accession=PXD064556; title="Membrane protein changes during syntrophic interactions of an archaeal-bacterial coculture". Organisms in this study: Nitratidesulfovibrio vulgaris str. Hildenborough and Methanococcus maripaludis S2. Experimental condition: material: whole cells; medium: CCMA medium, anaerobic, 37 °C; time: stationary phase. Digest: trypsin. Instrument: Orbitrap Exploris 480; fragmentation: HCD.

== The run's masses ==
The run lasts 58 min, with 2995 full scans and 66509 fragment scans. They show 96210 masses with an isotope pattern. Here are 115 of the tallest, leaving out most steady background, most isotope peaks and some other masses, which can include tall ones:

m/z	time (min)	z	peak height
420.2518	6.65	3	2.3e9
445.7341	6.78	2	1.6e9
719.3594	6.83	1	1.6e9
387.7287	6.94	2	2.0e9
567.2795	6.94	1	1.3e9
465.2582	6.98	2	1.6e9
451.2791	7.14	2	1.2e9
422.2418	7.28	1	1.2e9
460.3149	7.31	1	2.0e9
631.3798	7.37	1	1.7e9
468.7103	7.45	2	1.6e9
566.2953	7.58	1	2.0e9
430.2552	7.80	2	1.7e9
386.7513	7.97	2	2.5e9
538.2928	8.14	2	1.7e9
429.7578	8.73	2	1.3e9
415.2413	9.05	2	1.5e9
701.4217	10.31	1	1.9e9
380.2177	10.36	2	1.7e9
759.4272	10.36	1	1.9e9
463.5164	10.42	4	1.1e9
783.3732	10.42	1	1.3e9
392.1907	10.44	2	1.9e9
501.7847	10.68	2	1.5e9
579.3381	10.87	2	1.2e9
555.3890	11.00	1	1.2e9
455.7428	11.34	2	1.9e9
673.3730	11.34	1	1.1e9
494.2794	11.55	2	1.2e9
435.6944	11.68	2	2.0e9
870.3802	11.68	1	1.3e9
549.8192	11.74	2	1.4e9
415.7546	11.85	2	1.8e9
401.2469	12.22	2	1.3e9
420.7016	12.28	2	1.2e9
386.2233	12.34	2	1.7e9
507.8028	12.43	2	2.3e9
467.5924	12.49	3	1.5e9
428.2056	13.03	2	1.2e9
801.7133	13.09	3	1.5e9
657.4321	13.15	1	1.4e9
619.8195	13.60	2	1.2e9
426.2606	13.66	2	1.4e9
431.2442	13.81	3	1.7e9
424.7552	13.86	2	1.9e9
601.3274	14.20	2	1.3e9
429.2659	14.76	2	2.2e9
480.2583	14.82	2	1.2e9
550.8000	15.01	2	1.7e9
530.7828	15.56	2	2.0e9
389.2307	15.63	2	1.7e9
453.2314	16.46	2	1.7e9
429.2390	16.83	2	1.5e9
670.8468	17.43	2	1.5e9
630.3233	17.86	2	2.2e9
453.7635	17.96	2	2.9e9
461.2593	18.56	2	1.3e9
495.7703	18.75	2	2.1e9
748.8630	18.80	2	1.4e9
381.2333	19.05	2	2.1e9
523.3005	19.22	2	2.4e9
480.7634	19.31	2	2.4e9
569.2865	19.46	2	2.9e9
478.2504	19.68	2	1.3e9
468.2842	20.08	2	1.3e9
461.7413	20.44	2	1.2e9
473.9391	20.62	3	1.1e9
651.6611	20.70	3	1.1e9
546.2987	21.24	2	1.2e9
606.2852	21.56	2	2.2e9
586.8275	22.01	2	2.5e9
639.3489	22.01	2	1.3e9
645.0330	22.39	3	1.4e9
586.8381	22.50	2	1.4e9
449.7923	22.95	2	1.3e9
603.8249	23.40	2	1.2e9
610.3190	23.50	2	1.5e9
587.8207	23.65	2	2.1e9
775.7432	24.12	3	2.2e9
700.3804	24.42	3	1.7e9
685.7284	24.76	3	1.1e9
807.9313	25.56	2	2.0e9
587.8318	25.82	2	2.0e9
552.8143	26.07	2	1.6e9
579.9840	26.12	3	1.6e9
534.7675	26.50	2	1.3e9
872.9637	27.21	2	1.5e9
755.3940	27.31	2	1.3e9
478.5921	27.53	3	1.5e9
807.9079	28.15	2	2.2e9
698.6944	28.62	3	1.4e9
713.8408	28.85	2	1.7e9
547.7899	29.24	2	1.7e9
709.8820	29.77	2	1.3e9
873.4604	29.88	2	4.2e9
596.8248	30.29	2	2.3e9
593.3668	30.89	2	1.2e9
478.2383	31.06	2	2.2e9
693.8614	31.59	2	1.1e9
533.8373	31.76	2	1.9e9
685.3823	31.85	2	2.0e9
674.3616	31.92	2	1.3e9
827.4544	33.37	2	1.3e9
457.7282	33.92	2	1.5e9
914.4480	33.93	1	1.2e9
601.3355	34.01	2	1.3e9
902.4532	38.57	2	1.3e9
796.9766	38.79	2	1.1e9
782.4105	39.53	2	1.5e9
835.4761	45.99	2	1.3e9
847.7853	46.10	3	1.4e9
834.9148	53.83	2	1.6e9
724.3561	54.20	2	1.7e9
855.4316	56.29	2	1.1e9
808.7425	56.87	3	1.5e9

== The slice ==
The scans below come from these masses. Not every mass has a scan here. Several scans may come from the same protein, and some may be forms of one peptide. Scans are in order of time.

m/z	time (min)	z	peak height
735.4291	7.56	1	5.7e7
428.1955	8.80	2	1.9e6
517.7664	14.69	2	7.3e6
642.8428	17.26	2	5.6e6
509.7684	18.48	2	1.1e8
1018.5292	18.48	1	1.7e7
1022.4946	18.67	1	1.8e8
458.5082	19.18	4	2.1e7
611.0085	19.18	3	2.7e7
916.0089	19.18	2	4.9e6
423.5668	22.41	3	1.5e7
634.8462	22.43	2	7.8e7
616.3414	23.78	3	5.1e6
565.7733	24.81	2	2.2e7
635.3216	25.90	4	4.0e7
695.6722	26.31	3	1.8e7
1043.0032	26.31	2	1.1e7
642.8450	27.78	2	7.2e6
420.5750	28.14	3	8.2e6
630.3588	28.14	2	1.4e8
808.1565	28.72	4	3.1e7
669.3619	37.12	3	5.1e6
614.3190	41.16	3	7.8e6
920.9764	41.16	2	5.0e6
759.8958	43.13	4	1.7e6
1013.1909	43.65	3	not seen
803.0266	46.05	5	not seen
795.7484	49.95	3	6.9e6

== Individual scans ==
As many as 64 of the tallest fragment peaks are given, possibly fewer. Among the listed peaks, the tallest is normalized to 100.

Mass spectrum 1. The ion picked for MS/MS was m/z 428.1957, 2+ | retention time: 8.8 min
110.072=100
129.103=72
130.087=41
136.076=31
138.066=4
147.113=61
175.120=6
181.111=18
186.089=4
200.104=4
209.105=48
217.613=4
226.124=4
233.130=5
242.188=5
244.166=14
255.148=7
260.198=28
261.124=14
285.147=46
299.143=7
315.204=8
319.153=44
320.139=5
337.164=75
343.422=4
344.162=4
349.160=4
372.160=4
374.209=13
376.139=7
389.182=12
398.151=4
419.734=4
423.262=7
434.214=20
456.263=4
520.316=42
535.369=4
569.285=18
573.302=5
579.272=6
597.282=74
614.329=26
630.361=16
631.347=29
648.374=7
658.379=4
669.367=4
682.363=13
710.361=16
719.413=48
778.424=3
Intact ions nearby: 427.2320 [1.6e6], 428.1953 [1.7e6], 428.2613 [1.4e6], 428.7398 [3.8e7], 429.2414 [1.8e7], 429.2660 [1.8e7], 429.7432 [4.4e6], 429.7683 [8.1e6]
Peaks accounted for: none
Best match: unknown
Part of the spectrum fits: HAQPYLK (2+), giving y1 147.113, b2 209.105, y2 260.198, b3 337.164, y3 423.262, b4 434.214, y4 520.316, b5 597.282, y5 648.374, b6 710.361, y6 719.413

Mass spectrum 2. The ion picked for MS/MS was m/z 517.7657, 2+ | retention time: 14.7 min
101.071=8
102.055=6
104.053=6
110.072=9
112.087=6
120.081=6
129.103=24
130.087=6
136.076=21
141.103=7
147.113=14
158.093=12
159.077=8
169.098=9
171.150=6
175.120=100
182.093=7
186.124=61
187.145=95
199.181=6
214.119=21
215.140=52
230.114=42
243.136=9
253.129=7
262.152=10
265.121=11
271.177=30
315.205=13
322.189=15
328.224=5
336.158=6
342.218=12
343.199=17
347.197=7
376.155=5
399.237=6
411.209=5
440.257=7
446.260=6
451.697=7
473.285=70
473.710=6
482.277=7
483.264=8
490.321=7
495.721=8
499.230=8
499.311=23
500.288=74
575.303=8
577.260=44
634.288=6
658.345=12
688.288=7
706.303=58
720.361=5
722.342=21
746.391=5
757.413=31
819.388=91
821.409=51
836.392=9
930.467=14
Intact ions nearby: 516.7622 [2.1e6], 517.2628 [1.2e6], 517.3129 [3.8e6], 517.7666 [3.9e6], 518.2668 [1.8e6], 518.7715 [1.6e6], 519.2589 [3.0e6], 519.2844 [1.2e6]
Peaks accounted for:
147.113  y1
347.197  y3
446.260  y4
575.303  y5
722.342  y6
821.409  y7
411.209  y7²⁺
214.119  b2
129.103  y1-H2O
130.087  y1-NH3
658.345  y6-CH4SO
757.413  y7-CH4SO
186.124  a2
102.055  immonium E
104.053  immonium M
Best match: NVVM(ox)EVAEK
Match confidence: 95%
Protein: Sirohydrochlorin cobaltochelatase (cbiX, P61819, Methanococcus maripaludis)

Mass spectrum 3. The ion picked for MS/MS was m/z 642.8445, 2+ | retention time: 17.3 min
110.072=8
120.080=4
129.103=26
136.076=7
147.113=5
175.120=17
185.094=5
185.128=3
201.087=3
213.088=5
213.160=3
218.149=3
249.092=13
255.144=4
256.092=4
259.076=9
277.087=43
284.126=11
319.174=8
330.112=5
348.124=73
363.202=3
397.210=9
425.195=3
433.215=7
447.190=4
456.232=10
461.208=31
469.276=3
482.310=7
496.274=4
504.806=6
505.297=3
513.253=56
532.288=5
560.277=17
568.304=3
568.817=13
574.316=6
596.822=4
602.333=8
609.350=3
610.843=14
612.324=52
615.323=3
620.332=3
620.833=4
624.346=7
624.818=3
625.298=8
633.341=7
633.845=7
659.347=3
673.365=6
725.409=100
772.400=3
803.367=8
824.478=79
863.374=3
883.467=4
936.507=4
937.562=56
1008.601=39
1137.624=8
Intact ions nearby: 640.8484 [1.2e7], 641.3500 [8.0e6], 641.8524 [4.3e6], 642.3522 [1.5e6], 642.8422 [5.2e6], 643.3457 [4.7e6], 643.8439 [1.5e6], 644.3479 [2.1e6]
Peaks accounted for:
175.120  y1
319.174  y3
456.232  y4
513.253  y5
612.324  y6
725.409  y7
824.478  y8
937.562  y9
1008.601  y10
504.806  y10²⁺
277.087  b2
348.124  b3
461.208  b4
560.277  b5
673.365  b6
213.088  b2-CH4SO
259.076  b2-H2O
284.126  b3-CH4SO
330.112  b3-H2O
397.210  b4-CH4SO
249.092  a2
433.215  a4
610.843  prec-CH4SO²⁺
185.128  internal AL
201.087  internal EA
213.160  internal LV
110.072  immonium H
Best match: M(ox)EALVLVGHGSR
Match confidence: 99%
Protein: Sirohydrochlorin cobaltochelatase (cbiX, P61819, Methanococcus maripaludis)

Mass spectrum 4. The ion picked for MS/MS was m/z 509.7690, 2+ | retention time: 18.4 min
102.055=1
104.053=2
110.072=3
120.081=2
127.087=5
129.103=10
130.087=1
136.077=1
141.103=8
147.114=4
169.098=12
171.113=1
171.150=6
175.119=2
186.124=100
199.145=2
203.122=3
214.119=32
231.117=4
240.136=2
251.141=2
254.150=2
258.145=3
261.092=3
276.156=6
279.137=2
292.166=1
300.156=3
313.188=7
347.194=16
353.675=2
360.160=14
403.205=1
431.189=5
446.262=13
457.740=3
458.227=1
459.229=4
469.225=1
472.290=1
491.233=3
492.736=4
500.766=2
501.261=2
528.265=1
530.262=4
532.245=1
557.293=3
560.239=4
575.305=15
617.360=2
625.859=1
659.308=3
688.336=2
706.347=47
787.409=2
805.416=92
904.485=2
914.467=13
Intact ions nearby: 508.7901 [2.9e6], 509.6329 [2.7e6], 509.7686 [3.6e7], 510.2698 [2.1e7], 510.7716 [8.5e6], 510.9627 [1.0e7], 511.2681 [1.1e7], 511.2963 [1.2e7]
Against scan 2, this peptide measures about 15.99 Da lighter. Recurring here: that scan's b2, y1, y3, y4 and y5. Moved by the same mass: scan 2's y6 to 706.347, y7 to 805.416.
Peaks accounted for:
147.114  y1
276.156  y2
347.194  y3
446.262  y4
575.305  y5
706.347  y6
353.675  y6²⁺
805.416  y7
904.485  y8
214.119  b2
313.188  b3
129.103  y1-H2O
130.087  y1-NH3
258.145  y2-H2O
557.293  y5-H2O
688.336  y6-H2O
787.409  y7-H2O
186.124  a2
500.766  prec-H2O²⁺
171.113  internal VA
171.150  internal VV-CO
199.145  internal VV
203.122  internal VM-CO
231.117  internal VM
261.092  internal ME
300.156  internal EVA
360.160  internal VME
459.229  internal VVME
102.055  immonium E
104.053  immonium M
Best match: NVVMEVAEK
Match confidence: 99%
Protein: Sirohydrochlorin cobaltochelatase (cbiX, P61819, Methanococcus maripaludis)

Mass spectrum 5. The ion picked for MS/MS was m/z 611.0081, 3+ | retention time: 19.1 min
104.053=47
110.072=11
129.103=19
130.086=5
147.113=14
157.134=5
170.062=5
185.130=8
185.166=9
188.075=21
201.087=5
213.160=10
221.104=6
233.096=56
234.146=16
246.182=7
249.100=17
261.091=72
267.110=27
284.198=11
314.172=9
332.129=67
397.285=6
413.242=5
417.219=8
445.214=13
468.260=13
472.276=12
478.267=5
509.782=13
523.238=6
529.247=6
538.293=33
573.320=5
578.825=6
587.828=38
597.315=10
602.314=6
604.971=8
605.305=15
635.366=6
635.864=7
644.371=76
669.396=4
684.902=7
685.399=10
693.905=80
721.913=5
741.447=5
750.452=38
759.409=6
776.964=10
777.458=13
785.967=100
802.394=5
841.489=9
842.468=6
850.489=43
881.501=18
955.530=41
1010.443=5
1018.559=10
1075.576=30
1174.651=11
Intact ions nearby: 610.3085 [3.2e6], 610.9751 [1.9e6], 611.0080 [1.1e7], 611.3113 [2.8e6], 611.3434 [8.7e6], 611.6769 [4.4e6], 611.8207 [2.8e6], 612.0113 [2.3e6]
Peaks accounted for:
147.113  y1
234.146  y2
468.260  y4
881.501  y8
1018.559  y9
509.782  y9²⁺
1075.576  y10
538.293  y10²⁺
1174.651  y11
587.828  y11²⁺
644.371  y12²⁺
693.905  y13²⁺
750.452  y14²⁺
785.967  y15²⁺
850.489  y16²⁺
261.091  b2
332.129  b3
445.214  b4
129.103  y1-H2O
130.086  y1-NH3
578.825  y11-H2O²⁺
635.366  y12-H2O²⁺
684.902  y13-H2O²⁺
741.447  y14-H2O²⁺
776.964  y15-H2O²⁺
777.458  y15-NH3²⁺
841.489  y16-H2O²⁺
233.096  a2
417.219  a4
157.134  internal AL-CO
185.130  internal AL
185.166  internal LV-CO
201.087  internal EA
213.160  internal LV
284.198  internal ALV
314.172  internal EAL
397.285  internal ALVL
413.242  internal EALV
104.053  immonium M
110.072  immonium H
635.864  y12-H2O²⁺ iso1
685.399  y13-H2O²⁺ iso1
Best match: MEALVLVGHGSRLPHSK
Match confidence: 99%
Protein: Sirohydrochlorin cobaltochelatase (cbiX, P61819, Methanococcus maripaludis)

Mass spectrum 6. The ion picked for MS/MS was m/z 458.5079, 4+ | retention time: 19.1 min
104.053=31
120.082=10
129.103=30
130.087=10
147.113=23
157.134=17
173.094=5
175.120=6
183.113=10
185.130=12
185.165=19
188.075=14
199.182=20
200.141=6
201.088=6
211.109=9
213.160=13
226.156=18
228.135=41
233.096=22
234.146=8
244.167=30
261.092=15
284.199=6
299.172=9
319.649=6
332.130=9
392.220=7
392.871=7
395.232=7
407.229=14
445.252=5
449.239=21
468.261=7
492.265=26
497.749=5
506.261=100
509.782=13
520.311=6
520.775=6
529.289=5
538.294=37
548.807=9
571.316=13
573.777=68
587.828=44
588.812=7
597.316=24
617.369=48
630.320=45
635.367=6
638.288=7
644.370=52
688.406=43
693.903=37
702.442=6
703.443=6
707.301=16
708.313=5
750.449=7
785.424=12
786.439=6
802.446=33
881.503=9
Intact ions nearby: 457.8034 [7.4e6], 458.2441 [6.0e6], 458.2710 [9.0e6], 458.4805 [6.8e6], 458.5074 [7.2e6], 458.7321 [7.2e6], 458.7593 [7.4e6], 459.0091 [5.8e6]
Same neutral mass as scan 5, at another charge and at about the same time. The peaks in common include that scan's y4, y8, y9²⁺, y10²⁺, y11²⁺, y12²⁺, y13²⁺ and y14²⁺.
Peaks accounted for:
147.113  y1
234.146  y2
468.261  y4
881.503  y8
509.782  y9²⁺
538.294  y10²⁺
587.828  y11²⁺
392.220  y11³⁺
644.370  y12²⁺
693.903  y13²⁺
750.449  y14²⁺
261.092  b2
332.130  b3
129.103  y1-H2O
130.087  y1-NH3
529.289  y10-H2O²⁺
635.367  y12-H2O²⁺
233.096  a2
284.199  internal ALV
104.053  immonium M
Best match: MEALVLVGHGSRLPHSK
Match confidence: 99%
Protein: Sirohydrochlorin cobaltochelatase (cbiX, P61819, Methanococcus maripaludis)
Further peaks fit a co-eluting peptide: LNAPLYPK (2+), giving b2 228.135, y2 244.167, b3 299.172, y3 407.229, y5 617.369, y6 688.406, y7 802.446

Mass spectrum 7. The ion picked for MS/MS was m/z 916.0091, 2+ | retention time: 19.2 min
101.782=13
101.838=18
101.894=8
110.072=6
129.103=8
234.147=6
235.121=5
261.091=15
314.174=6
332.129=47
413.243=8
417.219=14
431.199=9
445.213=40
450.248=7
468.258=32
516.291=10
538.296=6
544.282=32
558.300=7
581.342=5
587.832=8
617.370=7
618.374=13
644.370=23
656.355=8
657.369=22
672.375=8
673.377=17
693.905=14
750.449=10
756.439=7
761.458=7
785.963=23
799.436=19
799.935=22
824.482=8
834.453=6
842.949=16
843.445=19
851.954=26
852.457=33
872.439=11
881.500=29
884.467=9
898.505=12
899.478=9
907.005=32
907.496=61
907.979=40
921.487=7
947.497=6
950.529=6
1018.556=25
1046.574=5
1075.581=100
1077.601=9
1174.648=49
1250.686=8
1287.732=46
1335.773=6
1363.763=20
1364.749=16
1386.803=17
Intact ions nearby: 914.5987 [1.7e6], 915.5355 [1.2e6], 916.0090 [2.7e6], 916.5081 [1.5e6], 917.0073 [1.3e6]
Same neutral mass as scan 6, at another charge and at about the same time. The peaks in common include scan 6's y2, y4, y8, y10²⁺, y11²⁺, y12²⁺, y13²⁺ and y14²⁺.
Peaks accounted for:
234.147  y2
468.258  y4
581.342  y5
824.482  y7
881.500  y8
1018.556  y9
1075.581  y10
538.296  y10²⁺
1174.648  y11
587.832  y11²⁺
1287.732  y12
644.370  y12²⁺
1386.803  y13
693.905  y13²⁺
750.449  y14²⁺
785.963  y15²⁺
261.091  b2
332.129  b3
445.213  b4
544.282  b5
657.369  b6
756.439  b7
950.529  b9
1250.686  b12
1363.763  b13
799.436  b15²⁺
842.949  b16²⁺
129.103  y1-H2O
450.248  y4-H2O
673.377  b13-H2O²⁺
834.453  b16-NH3²⁺
417.219  a4
516.291  a5
907.005  prec-H2O²⁺
907.496  prec-NH3²⁺
235.121  internal PH
314.174  internal EAL
413.243  internal EALV
110.072  immonium H
799.935  b15²⁺ iso1
843.445  b16²⁺ iso1
Best match: MEALVLVGHGSRLPHSK
Match confidence: 99%
Protein: Sirohydrochlorin cobaltochelatase (cbiX, P61819, Methanococcus maripaludis)

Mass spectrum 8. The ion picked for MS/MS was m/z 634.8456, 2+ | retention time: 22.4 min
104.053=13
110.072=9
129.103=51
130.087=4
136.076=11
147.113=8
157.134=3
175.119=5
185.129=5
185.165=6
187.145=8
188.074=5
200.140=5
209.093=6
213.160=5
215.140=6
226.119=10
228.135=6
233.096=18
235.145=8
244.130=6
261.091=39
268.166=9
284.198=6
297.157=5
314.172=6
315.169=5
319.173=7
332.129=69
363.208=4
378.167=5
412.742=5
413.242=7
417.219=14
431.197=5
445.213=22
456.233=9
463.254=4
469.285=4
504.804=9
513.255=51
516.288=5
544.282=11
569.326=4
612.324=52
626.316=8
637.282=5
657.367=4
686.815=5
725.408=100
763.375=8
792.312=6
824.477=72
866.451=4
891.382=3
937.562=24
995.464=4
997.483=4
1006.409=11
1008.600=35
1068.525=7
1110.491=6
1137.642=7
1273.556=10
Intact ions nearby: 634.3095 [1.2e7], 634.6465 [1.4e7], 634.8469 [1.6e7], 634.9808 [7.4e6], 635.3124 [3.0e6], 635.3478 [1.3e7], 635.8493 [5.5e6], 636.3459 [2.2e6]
Relative to scan 3, this peptide measures about 16.00 Da lighter. The peaks in common include scan 3's y4, y5, y6, y7, y8, y9, y10 and y10²⁺. Moved by the same mass: that scan's b2 to 261.091, b3 to 332.129, b4 to 445.213, b5 to 544.282, b6 to 657.367.
Peaks accounted for:
175.119  y1
319.173  y3
456.233  y4
513.255  y5
612.324  y6
725.408  y7
363.208  y7²⁺
824.477  y8
412.742  y8²⁺
937.562  y9
469.285  y9²⁺
1008.600  y10
504.804  y10²⁺
1137.642  y11
569.326  y11²⁺
261.091  b2
332.129  b3
445.213  b4
544.282  b5
657.367  b6
233.096  a2
417.219  a4
516.288  a5
157.134  internal AL-CO
185.129  internal AL
185.165  internal LV-CO
213.160  internal LV
284.198  internal ALV
314.172  internal EAL
413.242  internal EALV
104.053  immonium M
110.072  immonium H
Best match: MEALVLVGHGSR
Match confidence: 99%
Protein: Sirohydrochlorin cobaltochelatase (cbiX, P61819, Methanococcus maripaludis)
Further peaks fit a co-eluting peptide: DKATIVYDTMHYSTQK (3+), giving y1 147.113, b2 244.130, b3 315.169, y4 463.254, y5 626.316, y6 763.375, y8 995.464, y9 1110.491, y10 1273.556

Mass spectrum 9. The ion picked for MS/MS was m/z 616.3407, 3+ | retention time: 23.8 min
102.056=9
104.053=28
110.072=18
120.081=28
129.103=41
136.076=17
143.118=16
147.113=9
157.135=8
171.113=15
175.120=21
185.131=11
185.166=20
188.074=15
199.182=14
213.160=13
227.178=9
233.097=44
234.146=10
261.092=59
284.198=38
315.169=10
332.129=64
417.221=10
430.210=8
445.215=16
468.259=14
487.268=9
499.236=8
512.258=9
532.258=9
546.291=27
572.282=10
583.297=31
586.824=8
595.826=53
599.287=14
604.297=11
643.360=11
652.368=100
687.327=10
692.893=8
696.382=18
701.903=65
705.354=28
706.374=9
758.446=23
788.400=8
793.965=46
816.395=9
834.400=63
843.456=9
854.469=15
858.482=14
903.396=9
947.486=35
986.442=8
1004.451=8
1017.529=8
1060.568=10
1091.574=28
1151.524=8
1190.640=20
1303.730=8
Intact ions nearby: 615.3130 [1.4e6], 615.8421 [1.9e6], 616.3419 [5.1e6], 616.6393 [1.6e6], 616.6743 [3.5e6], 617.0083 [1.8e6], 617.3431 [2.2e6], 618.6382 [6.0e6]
Relative to scan 7, this peptide measures about 16.00 Da heavier. Recurring here: that scan's b2, b3, b4, y2 and y4. Moved by the same mass, divided by the ion's charge: that scan's y10 to 1091.574, y10²⁺ to 546.291, y11 to 1190.640, y11²⁺ to 595.826, y12 to 1303.730.
Peaks accounted for:
147.113  y1
234.146  y2
468.259  y4
1091.574  y10
546.291  y10²⁺
1190.640  y11
595.826  y11²⁺
1303.730  y12
652.368  y12²⁺
701.903  y13²⁺
758.446  y14²⁺
793.965  y15²⁺
858.482  y16²⁺
261.092  b2
332.129  b3
445.215  b4
129.103  y1-H2O
1017.529  y9-NH3
586.824  y11-H2O²⁺
643.360  y12-H2O²⁺
692.893  y13-H2O²⁺
233.097  a2
417.221  a4
157.135  internal AL-CO
185.131  internal AL
185.166  internal LV-CO
213.160  internal LV
284.198  internal ALV
102.056  immonium E
104.053  immonium M
110.072  immonium H
Best match: MEALVLVGH(ox)GSRLPHSK
Match confidence: 65%
Also possible: none of these [35%]
Protein: Sirohydrochlorin cobaltochelatase (cbiX, P61819, Methanococcus maripaludis), if the peptide is right

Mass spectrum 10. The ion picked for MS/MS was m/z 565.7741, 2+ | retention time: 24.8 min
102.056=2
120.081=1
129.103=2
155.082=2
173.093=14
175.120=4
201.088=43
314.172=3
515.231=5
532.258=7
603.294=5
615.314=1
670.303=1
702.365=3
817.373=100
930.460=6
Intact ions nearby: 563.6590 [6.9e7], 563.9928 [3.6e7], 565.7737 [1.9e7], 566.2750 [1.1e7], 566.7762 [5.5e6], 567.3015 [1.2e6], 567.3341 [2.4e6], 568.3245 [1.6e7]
Peaks accounted for: none
Best match: none found

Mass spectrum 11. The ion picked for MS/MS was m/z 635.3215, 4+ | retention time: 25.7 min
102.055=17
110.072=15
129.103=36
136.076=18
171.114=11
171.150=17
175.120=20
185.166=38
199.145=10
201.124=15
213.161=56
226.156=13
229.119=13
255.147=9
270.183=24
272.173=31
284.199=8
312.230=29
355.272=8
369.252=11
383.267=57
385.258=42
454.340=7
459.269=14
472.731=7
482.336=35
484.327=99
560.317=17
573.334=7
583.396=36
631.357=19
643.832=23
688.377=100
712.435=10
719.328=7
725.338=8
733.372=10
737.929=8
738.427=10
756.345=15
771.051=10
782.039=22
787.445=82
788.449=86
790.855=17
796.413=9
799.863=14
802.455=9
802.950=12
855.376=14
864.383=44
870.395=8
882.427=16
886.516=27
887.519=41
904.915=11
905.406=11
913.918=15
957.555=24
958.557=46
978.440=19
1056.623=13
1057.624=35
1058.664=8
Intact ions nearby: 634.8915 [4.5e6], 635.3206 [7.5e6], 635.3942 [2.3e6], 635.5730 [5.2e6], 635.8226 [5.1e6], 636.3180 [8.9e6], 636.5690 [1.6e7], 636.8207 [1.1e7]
Peaks accounted for:
175.120  y1
272.173  y2
385.258  y3
484.327  y4
583.396  y5
712.435  y6
796.413  y14²⁺
229.119  b2
870.395  b15²⁺
913.918  b16²⁺
978.440  b17²⁺
255.147  y2-NH3
904.915  b16-H2O²⁺
905.406  b16-NH3²⁺
201.124  a2
102.055  immonium E
136.076  immonium Y
Best match: LDPKNDTYSFRDETGSEVVIPR
Match confidence: 90%
Protein: Lipoprotein, putative (DVU_3042, Q726R4, Nitratidesulfovibrio vulgaris)
Further peaks fit a co-eluting peptide: LVVAVVGATGAVGR (2+), giving b2 213.161, b3 312.230, b4 383.267, y5 459.269, b5 482.336, y6 560.317, y7 631.357, y8 688.377, y9 787.445, y10 886.516, y11 957.555, y12 1056.623

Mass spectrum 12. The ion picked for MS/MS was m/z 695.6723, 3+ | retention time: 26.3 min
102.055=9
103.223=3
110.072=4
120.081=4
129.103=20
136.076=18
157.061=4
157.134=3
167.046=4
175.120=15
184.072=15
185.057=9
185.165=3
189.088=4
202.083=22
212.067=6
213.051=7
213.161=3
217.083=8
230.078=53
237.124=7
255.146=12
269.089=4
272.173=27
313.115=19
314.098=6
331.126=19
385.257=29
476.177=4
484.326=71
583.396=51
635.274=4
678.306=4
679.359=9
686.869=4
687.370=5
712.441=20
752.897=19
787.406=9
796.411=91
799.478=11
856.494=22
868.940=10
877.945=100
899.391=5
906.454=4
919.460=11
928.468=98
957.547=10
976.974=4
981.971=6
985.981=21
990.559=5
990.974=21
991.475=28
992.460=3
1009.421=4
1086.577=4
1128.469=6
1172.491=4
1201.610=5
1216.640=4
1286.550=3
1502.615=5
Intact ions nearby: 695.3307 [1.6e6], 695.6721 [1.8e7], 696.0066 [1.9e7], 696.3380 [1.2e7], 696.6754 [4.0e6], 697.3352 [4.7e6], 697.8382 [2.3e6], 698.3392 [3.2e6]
Compared with scan 11, the neutral mass is about 453.26 Da lighter. Shared peaks include that scan's y1, y2, y3, y4, y5, y6 and y14²⁺.
Peaks accounted for:
175.120  y1
272.173  y2
385.257  y3
484.326  y4
583.396  y5
712.441  y6
799.478  y7
856.494  y8
957.547  y9
1086.577  y10
1201.610  y11
679.359  y12²⁺
752.897  y13²⁺
796.411  y14²⁺
877.945  y15²⁺
928.468  y16²⁺
985.981  y17²⁺
230.078  b2
331.126  b3
1128.469  b9
1502.615  b13
255.146  y2-NH3
787.406  y14-H2O²⁺
868.940  y15-H2O²⁺
919.460  y16-H2O²⁺
976.974  y17-H2O²⁺
212.067  b2-H2O
213.051  b2-NH3
313.115  b3-H2O
314.098  b3-NH3
476.177  b4-H2O
202.083  a2
185.165  internal VI-CO
189.088  internal DT-CO
213.161  internal VI
217.083  internal DT
102.055  immonium E
120.081  immonium F
136.076  immonium Y
Best match: NDTYSFRDETGSEVVIPR
Match confidence: 99%
Protein: Lipoprotein, putative (DVU_3042, Q726R4, Nitratidesulfovibrio vulgaris)

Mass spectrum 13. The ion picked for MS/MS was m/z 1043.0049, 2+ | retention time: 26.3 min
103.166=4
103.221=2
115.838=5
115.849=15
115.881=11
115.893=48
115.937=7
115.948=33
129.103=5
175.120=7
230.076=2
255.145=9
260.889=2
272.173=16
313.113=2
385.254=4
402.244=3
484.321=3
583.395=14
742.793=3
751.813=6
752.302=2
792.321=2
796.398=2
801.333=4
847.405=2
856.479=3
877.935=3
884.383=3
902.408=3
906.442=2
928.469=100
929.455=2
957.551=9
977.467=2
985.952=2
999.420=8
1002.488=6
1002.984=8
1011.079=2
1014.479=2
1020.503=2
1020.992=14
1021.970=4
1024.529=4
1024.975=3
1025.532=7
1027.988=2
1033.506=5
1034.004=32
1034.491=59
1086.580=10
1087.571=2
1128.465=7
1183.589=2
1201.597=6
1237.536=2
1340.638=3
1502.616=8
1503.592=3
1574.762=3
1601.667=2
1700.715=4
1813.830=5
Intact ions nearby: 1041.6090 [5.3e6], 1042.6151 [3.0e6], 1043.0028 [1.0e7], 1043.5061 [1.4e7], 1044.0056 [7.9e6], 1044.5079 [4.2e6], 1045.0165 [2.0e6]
The same neutral mass as scan 12, at another charge and at about the same time. The peaks in common include that scan's y5, y8, y9, y10, y11, y14²⁺, y15²⁺ and y16²⁺.
Peaks accounted for:
175.120  y1
272.173  y2
385.254  y3
484.321  y4
583.395  y5
856.479  y8
957.551  y9
1086.580  y10
1201.597  y11
796.398  y14²⁺
877.935  y15²⁺
928.469  y16²⁺
230.076  b2
884.383  b7
999.420  b8
1128.465  b9
1502.616  b13
751.813  b13²⁺
1601.667  b14
801.333  b14²⁺
1700.715  b15
1813.830  b16
255.145  y2-NH3
1183.589  y11-H2O
1574.762  y14-NH3
977.467  y17-NH3²⁺
313.113  b3-H2O
742.793  b13-H2O²⁺
792.321  b14-H2O²⁺
1034.004  prec-H2O²⁺
1034.491  prec-NH3²⁺
Best match: NDTYSFRDETGSEVVIPR
Match confidence: 99%
Protein: Lipoprotein, putative (DVU_3042, Q726R4, Nitratidesulfovibrio vulgaris)

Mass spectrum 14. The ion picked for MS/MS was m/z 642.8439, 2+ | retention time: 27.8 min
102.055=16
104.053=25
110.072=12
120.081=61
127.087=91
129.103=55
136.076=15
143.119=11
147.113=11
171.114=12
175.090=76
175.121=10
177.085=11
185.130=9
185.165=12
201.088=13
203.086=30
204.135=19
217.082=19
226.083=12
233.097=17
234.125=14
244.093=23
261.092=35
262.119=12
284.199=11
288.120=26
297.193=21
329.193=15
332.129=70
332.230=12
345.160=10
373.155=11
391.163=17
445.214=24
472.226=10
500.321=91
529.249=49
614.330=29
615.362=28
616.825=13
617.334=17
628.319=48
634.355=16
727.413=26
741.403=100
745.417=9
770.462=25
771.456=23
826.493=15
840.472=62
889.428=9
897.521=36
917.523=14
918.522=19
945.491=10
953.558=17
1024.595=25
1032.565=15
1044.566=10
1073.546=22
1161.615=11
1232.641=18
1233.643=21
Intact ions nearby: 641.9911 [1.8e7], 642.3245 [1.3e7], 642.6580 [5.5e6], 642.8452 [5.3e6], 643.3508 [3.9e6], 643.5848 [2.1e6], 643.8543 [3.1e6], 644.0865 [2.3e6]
Against scan 8, this peptide measures about 16.00 Da heavier. Recurring here: scan 8's b2, b3, b4 and y1. Shifted by that mass: scan 8's y4 to 472.226, y5 to 529.249, y6 to 628.319, y7 to 741.403, y8 to 840.472.
Peaks accounted for:
175.121  y1
472.226  y4
529.249  y5
628.319  y6
741.403  y7
840.472  y8
953.558  y9
1024.595  y10
261.092  b2
332.129  b3
445.214  b4
233.097  a2
284.199  internal ALV
102.055  immonium E
104.053  immonium M
110.072  immonium H
Best match: MEALVLVGH(ox)GSR
Match confidence: 70%
Also possible: none of these [30%]
Protein: Sirohydrochlorin cobaltochelatase (cbiX, P61819, Methanococcus maripaludis), if the peptide is right

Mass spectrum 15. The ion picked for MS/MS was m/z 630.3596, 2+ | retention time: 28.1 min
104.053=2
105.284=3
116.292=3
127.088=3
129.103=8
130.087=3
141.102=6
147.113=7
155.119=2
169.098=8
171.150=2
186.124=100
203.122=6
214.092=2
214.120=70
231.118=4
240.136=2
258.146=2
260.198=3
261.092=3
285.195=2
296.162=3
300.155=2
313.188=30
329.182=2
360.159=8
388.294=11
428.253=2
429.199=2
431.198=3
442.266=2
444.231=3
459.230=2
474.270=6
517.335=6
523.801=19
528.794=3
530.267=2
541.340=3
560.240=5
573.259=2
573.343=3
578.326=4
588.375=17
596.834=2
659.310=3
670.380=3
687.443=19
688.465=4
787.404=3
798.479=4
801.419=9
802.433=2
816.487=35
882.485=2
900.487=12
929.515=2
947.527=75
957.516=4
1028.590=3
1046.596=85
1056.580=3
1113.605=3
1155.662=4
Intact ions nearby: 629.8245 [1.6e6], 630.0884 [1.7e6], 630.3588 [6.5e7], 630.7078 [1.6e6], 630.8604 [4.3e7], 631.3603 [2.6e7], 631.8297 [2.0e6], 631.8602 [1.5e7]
Relative to scan 4, the neutral mass is about 241.18 Da heavier. Shared peaks include that scan's b2, b3 and y1. Shifted by that mass: that scan's y2 to 517.335 (y4 here), y3 to 588.375 (y5 here), y4 to 687.443 (y6 here), y5 to 816.487 (y7 here), y6 to 947.527 (y8 here).
Peaks accounted for:
147.113  y1
260.198  y2
388.294  y3
517.335  y4
588.375  y5
687.443  y6
816.487  y7
947.527  y8
474.270  y8²⁺
1046.596  y9
523.801  y9²⁺
214.120  b2
313.188  b3
444.231  b4
1113.605  b10
129.103  y1-H2O
130.087  y1-NH3
798.479  y7-H2O
929.515  y8-H2O
1028.590  y9-H2O
296.162  b3-NH3
186.124  a2
285.195  a3
203.122  internal VM-CO
231.118  internal VM
240.136  internal EK-H2O
258.146  internal EK
261.092  internal ME
300.155  internal EVA
329.182  internal AEK
360.159  internal VME
428.253  internal VAEK
429.199  internal EVAE
431.198  internal MEVA
442.266  internal AEKI
459.230  internal VVME
104.053  immonium M
Best match: NVVMEVAEKIK
Match confidence: 99%
Protein: Sirohydrochlorin cobaltochelatase (cbiX, P61819, Methanococcus maripaludis)

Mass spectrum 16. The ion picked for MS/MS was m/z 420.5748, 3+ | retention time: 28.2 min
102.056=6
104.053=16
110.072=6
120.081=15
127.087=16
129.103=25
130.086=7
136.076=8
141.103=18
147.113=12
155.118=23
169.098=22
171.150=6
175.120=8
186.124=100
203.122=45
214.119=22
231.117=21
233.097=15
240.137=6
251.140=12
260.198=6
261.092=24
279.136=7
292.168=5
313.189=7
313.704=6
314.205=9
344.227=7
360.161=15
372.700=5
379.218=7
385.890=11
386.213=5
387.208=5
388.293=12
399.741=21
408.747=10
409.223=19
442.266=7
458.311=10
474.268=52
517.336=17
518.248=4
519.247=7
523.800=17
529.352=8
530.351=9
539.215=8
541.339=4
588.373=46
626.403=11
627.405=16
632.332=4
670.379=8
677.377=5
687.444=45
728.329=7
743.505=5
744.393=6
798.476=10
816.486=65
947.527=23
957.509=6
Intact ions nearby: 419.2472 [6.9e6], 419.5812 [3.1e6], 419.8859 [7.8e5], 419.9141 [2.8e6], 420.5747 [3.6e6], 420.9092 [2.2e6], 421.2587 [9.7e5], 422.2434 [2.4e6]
Same neutral mass as scan 15, in a different charge state and at about the same time. Recurring here: scan 15's y3, y4, y5, y6, y7, y8, y8²⁺ and y9²⁺.
Peaks accounted for:
147.113  y1
260.198  y2
388.293  y3
517.336  y4
588.373  y5
687.444  y6
344.227  y6²⁺
816.486  y7
408.747  y7²⁺
947.527  y8
474.268  y8²⁺
523.800  y9²⁺
214.119  b2
313.189  b3
129.103  y1-H2O
130.086  y1-NH3
798.476  y7-H2O
399.741  y7-H2O²⁺
186.124  a2
203.122  internal VM-CO
231.117  internal VM
233.097  internal ME-CO
261.092  internal ME
360.161  internal VME
442.266  internal AEKI
102.056  immonium E
104.053  immonium M
Best match: NVVMEVAEKIK
Match confidence: 99%
Protein: Sirohydrochlorin cobaltochelatase (cbiX, P61819, Methanococcus maripaludis)

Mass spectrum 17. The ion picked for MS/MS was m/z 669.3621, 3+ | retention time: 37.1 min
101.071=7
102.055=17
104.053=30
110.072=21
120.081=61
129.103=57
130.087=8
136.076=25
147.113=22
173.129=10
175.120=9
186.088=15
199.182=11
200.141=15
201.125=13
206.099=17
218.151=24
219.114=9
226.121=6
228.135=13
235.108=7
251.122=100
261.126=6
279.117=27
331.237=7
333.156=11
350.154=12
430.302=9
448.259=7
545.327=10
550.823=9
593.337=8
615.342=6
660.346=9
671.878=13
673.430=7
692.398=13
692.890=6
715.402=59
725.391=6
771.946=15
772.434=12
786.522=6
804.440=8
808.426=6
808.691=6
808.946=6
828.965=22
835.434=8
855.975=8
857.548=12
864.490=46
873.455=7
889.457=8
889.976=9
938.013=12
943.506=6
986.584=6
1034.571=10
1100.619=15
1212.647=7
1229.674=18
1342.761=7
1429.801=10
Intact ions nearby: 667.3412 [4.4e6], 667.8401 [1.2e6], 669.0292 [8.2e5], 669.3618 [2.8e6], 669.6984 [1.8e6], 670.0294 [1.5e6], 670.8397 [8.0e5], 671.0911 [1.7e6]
Peaks accounted for:
147.113  y1
218.151  y2
331.237  y3
430.302  y4
545.327  y5
673.430  y6
786.522  y7
857.548  y8
986.584  y9
1100.619  y10
550.823  y10²⁺
1229.674  y11
615.342  y11²⁺
1342.761  y12
671.878  y12²⁺
1429.801  y13
715.402  y13²⁺
771.946  y14²⁺
828.965  y15²⁺
864.490  y16²⁺
938.013  y17²⁺
279.117  b2
350.154  b3
129.103  y1-H2O
130.087  y1-NH3
200.141  y2-H2O
201.125  y2-NH3
1212.647  y11-NH3
855.975  y16-NH3²⁺
251.122  a2
186.088  internal AN
219.114  internal FA
228.135  internal NL
333.156  internal FAN
102.055  immonium E
104.053  immonium M
120.081  immonium F
Best match: MFANLSLENEALKDVIAK
Match confidence: 99%
Protein: ISD1, transposase OrfA (DVU_0562, Q72EL6, Nitratidesulfovibrio vulgaris)

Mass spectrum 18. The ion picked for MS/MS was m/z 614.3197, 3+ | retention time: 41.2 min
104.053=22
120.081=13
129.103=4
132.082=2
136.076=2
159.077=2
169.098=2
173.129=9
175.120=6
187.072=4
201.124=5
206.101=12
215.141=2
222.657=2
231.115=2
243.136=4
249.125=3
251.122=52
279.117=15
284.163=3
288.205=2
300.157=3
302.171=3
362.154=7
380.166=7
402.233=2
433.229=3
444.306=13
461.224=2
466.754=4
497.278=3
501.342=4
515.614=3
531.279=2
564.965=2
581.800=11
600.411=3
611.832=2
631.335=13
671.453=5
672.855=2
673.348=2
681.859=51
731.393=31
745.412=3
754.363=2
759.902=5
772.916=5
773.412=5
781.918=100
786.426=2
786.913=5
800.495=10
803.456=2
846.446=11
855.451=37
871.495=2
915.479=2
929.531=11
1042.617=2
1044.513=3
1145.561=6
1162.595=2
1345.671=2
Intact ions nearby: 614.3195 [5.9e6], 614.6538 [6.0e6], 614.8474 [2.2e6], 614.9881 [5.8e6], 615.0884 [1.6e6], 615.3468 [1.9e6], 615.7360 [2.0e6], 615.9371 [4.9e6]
Peaks accounted for:
175.120  y1
288.205  y2
444.306  y3
222.657  y3²⁺
803.456  y6
402.233  y6²⁺
466.754  y7²⁺
531.279  y8²⁺
1162.595  y9
581.800  y9²⁺
631.335  y10²⁺
681.859  y11²⁺
731.393  y12²⁺
781.918  y13²⁺
855.451  y14²⁺
279.117  b2
380.166  b3
786.426  y6-NH3
915.479  y7-NH3
1044.513  y8-NH3
1145.561  y9-NH3
672.855  y11-H2O²⁺
673.348  y11-NH3²⁺
772.916  y13-H2O²⁺
846.446  y14-H2O²⁺
362.154  b3-H2O
461.224  b4-H2O
251.122  a2
173.129  internal TV-CO
201.124  internal TV
231.115  internal FT-H2O
249.125  internal FT
284.163  internal TVT-H2O
302.171  internal TVT
104.053  immonium M
120.081  immonium F
773.412  y13-H2O²⁺ iso1
Best match: MFTVTVTEEMLDRLR
Match confidence: 99%
Protein: Uncharacterized protein (DVU_2270, Q729S9, Nitratidesulfovibrio vulgaris)
Further peaks fit a co-eluting peptide: DALEEAVGLALK (2+), giving b2 187.072, b3 300.157, y5 501.342, y6 600.411, y7 671.453, y8 800.495, y9 929.531, y10 1042.617

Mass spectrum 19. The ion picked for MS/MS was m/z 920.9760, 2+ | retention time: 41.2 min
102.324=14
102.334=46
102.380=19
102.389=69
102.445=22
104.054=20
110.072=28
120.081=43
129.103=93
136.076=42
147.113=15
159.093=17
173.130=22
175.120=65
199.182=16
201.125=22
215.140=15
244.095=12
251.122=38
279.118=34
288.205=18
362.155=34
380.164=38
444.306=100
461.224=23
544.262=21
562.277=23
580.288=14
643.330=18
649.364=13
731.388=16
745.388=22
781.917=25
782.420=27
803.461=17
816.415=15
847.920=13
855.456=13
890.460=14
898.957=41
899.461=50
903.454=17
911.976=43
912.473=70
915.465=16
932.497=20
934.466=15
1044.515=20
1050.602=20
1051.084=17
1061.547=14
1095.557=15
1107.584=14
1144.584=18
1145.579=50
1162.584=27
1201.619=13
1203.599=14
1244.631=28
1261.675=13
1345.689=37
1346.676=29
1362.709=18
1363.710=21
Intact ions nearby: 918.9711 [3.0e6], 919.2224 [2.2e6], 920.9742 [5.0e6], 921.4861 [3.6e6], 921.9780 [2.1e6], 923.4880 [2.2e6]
Same neutral mass as scan 18, at another charge and at about the same time. The peaks in common include scan 18's y1, y2, y3, y6, y9, y12²⁺, y13²⁺ and y14²⁺.
Peaks accounted for:
175.120  y1
288.205  y2
444.306  y3
803.461  y6
932.497  y7
1061.547  y8
1162.584  y9
1261.675  y10
1362.709  y11
731.388  y12²⁺
781.917  y13²⁺
855.456  y14²⁺
279.118  b2
380.164  b3
580.288  b5
915.465  y7-NH3
1044.515  y8-NH3
1144.584  y9-H2O
1145.579  y9-NH3
1244.631  y10-NH3
1345.689  y11-NH3
362.155  b3-H2O
461.224  b4-H2O
562.277  b5-H2O
251.122  a2
911.976  prec-H2O²⁺
173.130  internal TV-CO
201.125  internal TV
104.054  immonium M
120.081  immonium F
782.420  y13²⁺ iso1
912.473  prec-H2O²⁺ iso1
1363.710  y11 iso1
Best match: MFTVTVTEEMLDRLR
Match confidence: 99%
Protein: Uncharacterized protein (DVU_2270, Q729S9, Nitratidesulfovibrio vulgaris)

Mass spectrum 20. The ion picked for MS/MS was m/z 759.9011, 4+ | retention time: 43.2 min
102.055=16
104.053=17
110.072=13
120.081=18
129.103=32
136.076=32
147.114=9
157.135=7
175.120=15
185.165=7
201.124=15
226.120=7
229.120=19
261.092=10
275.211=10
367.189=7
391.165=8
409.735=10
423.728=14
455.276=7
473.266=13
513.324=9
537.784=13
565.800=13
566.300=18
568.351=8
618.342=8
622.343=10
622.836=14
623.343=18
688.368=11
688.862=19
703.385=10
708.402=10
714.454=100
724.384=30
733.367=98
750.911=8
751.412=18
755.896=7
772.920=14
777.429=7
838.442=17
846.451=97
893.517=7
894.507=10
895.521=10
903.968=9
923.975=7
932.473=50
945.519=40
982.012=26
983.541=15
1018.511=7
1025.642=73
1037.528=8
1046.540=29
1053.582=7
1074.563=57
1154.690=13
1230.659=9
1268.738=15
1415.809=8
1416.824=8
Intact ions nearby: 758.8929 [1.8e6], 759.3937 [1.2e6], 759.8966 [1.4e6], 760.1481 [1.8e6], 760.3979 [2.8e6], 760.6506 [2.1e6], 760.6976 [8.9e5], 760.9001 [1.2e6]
Peaks accounted for:
147.114  y1
275.211  y2
714.454  y6
1025.642  y9
513.324  y9²⁺
1154.690  y10
1268.738  y11
1415.809  y12
708.402  y12²⁺
772.920  y13²⁺
838.442  y14²⁺
903.968  y15²⁺
932.473  y16²⁺
982.012  y17²⁺
1046.540  y18²⁺
455.276  b4
618.342  b5
733.367  b6
367.189  b6²⁺
846.451  b7
423.728  b7²⁺
945.519  b8
473.266  b8²⁺
1074.563  b9
537.784  b9²⁺
1230.659  b11
129.103  y1-H2O
923.975  y16-NH3²⁺
1037.528  y18-H2O²⁺
201.124  internal DI-CO
226.120  internal PQ
229.120  internal DI
261.092  internal ME
391.165  internal EFN
568.351  internal PQTIK
102.055  immonium E
104.053  immonium M
120.081  immonium F
136.076  immonium Y
1416.824  y12 iso1
Best match: ARNIYDIVEVGMMEFNEPTIPQTIKK
Match confidence: 99%
Protein: Sirohydrochlorin cobaltochelatase (cbiX, P61819, Methanococcus maripaludis)

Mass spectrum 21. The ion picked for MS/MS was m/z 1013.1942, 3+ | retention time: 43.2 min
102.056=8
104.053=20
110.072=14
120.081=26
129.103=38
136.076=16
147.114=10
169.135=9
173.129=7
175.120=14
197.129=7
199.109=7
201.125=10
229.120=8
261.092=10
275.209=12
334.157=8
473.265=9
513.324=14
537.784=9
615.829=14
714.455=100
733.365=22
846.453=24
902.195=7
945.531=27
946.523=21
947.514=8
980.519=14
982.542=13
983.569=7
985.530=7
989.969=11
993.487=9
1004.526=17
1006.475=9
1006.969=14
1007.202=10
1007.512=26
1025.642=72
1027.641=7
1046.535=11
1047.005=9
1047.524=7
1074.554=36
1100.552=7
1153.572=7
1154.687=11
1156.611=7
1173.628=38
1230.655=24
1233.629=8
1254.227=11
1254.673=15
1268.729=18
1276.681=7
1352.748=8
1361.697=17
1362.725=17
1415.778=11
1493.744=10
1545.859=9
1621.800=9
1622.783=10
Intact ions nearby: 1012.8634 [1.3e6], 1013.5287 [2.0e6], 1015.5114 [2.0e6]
Peaks accounted for:
147.114  y1
275.209  y2
714.455  y6
1025.642  y9
513.324  y9²⁺
1154.687  y10
1268.729  y11
1415.778  y12
1046.535  y18²⁺
733.365  b6
846.453  b7
945.531  b8
473.265  b8²⁺
1074.554  b9
537.784  b9²⁺
1173.628  b10
1230.655  b11
615.829  b11²⁺
1361.697  b12
1621.800  b14
1006.475  b17²⁺
129.103  y1-H2O
1156.611  b10-NH3
1007.202  prec-NH3³⁺
199.109  internal PT
201.125  internal DI-CO
229.120  internal DI
261.092  internal ME
102.056  immonium E
104.053  immonium M
120.081  immonium F
136.076  immonium Y
1006.969  b17²⁺ iso1
Best match: ARNIYDIVEVGMMEFNEPTIPQTIKK selected as M+1
Match confidence: 90%
Protein: Sirohydrochlorin cobaltochelatase (cbiX, P61819, Methanococcus maripaludis)

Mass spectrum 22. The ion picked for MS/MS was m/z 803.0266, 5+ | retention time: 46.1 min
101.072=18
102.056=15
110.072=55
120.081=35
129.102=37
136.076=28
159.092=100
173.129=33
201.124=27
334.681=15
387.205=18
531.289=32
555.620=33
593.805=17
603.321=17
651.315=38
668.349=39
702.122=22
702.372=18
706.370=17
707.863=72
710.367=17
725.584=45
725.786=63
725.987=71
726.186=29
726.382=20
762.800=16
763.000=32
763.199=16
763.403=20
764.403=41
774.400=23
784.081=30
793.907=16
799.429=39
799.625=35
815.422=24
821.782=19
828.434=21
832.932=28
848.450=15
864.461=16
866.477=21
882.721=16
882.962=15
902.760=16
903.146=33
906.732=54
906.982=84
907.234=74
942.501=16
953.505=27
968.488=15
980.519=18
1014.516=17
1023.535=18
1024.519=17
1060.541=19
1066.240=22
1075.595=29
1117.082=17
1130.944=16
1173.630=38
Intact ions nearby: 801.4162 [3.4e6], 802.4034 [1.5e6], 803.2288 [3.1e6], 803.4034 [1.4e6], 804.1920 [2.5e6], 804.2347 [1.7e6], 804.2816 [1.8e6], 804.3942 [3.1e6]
Peaks accounted for: none
Best match: unknown

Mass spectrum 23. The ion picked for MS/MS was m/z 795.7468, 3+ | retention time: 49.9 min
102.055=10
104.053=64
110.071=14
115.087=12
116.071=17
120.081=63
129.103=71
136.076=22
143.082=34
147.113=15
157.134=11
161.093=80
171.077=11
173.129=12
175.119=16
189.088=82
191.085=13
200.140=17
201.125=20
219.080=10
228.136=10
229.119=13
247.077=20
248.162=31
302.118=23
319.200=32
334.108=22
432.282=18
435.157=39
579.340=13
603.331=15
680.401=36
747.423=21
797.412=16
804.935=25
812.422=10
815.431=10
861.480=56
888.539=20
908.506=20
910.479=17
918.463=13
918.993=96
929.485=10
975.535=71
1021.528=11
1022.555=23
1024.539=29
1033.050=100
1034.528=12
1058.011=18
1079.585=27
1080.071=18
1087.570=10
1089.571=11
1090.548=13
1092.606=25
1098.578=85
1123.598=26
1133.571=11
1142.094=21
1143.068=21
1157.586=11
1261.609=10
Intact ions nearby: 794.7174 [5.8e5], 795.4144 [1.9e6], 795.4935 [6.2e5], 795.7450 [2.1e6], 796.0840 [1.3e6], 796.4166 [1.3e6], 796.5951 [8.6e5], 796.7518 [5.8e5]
Peaks accounted for: none
Best match: unidentified

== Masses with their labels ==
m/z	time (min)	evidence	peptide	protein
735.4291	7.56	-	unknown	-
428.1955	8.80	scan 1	unknown	-
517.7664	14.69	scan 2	NVVM(ox)EVAEK	cbiX
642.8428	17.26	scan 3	M(ox)EALVLVGHGSR	cbiX
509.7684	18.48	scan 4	NVVMEVAEK	cbiX
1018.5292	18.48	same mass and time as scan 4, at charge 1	NVVMEVAEK	cbiX
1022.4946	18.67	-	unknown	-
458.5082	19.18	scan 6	MEALVLVGHGSRLPHSK	cbiX
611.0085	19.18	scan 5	MEALVLVGHGSRLPHSK	cbiX
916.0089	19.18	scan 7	MEALVLVGHGSRLPHSK	cbiX
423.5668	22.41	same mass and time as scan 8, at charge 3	MEALVLVGHGSR	cbiX
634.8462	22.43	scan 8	MEALVLVGHGSR	cbiX
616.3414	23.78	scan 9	MEALVLVGH(ox)GSRLPHSK (uncertain)	cbiX, if the peptide is right
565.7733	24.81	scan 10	unknown	-
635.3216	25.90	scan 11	LDPKNDTYSFRDETGSEVVIPR	Lipoprotein, putative (Q726R4)
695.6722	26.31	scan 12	NDTYSFRDETGSEVVIPR	Lipoprotein, putative (Q726R4)
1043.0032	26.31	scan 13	NDTYSFRDETGSEVVIPR	Lipoprotein, putative (Q726R4)
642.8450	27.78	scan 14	MEALVLVGH(ox)GSR (uncertain)	cbiX, if the peptide is right
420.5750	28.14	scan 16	NVVMEVAEKIK	cbiX
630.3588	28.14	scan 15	NVVMEVAEKIK	cbiX
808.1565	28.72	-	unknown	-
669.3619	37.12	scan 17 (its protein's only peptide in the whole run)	MFANLSLENEALKDVIAK	ISD1, transposase OrfA (Q72EL6) (rests on one peptide)
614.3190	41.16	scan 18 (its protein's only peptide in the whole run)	MFTVTVTEEMLDRLR	Uncharacterized protein (Q729S9) (rests on one peptide)
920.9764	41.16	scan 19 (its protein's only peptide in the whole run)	MFTVTVTEEMLDRLR	Uncharacterized protein (Q729S9) (rests on one peptide)
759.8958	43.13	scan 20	ARNIYDIVEVGMMEFNEPTIPQTIKK	cbiX
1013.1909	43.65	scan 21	ARNIYDIVEVGMMEFNEPTIPQTIKK selected as M+1	cbiX
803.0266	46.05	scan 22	unknown	-
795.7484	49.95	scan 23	unknown	-

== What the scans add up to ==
- Scans 2, 3, 4, 5, 6, 7, 8, 15, 16, 20 and 21: 5 peptides of Sirohydrochlorin cobaltochelatase (cbiX, P61819, Methanococcus maripaludis). These scans cover residues 1-54 of its 144 residues. Scans 9 and 14 may belong here too.
- Scans 11, 12 and 13: 2 peptides of Lipoprotein, putative (DVU_3042, Q726R4, Nitratidesulfovibrio vulgaris). These scans cover residues 46-67 of its 78 residues.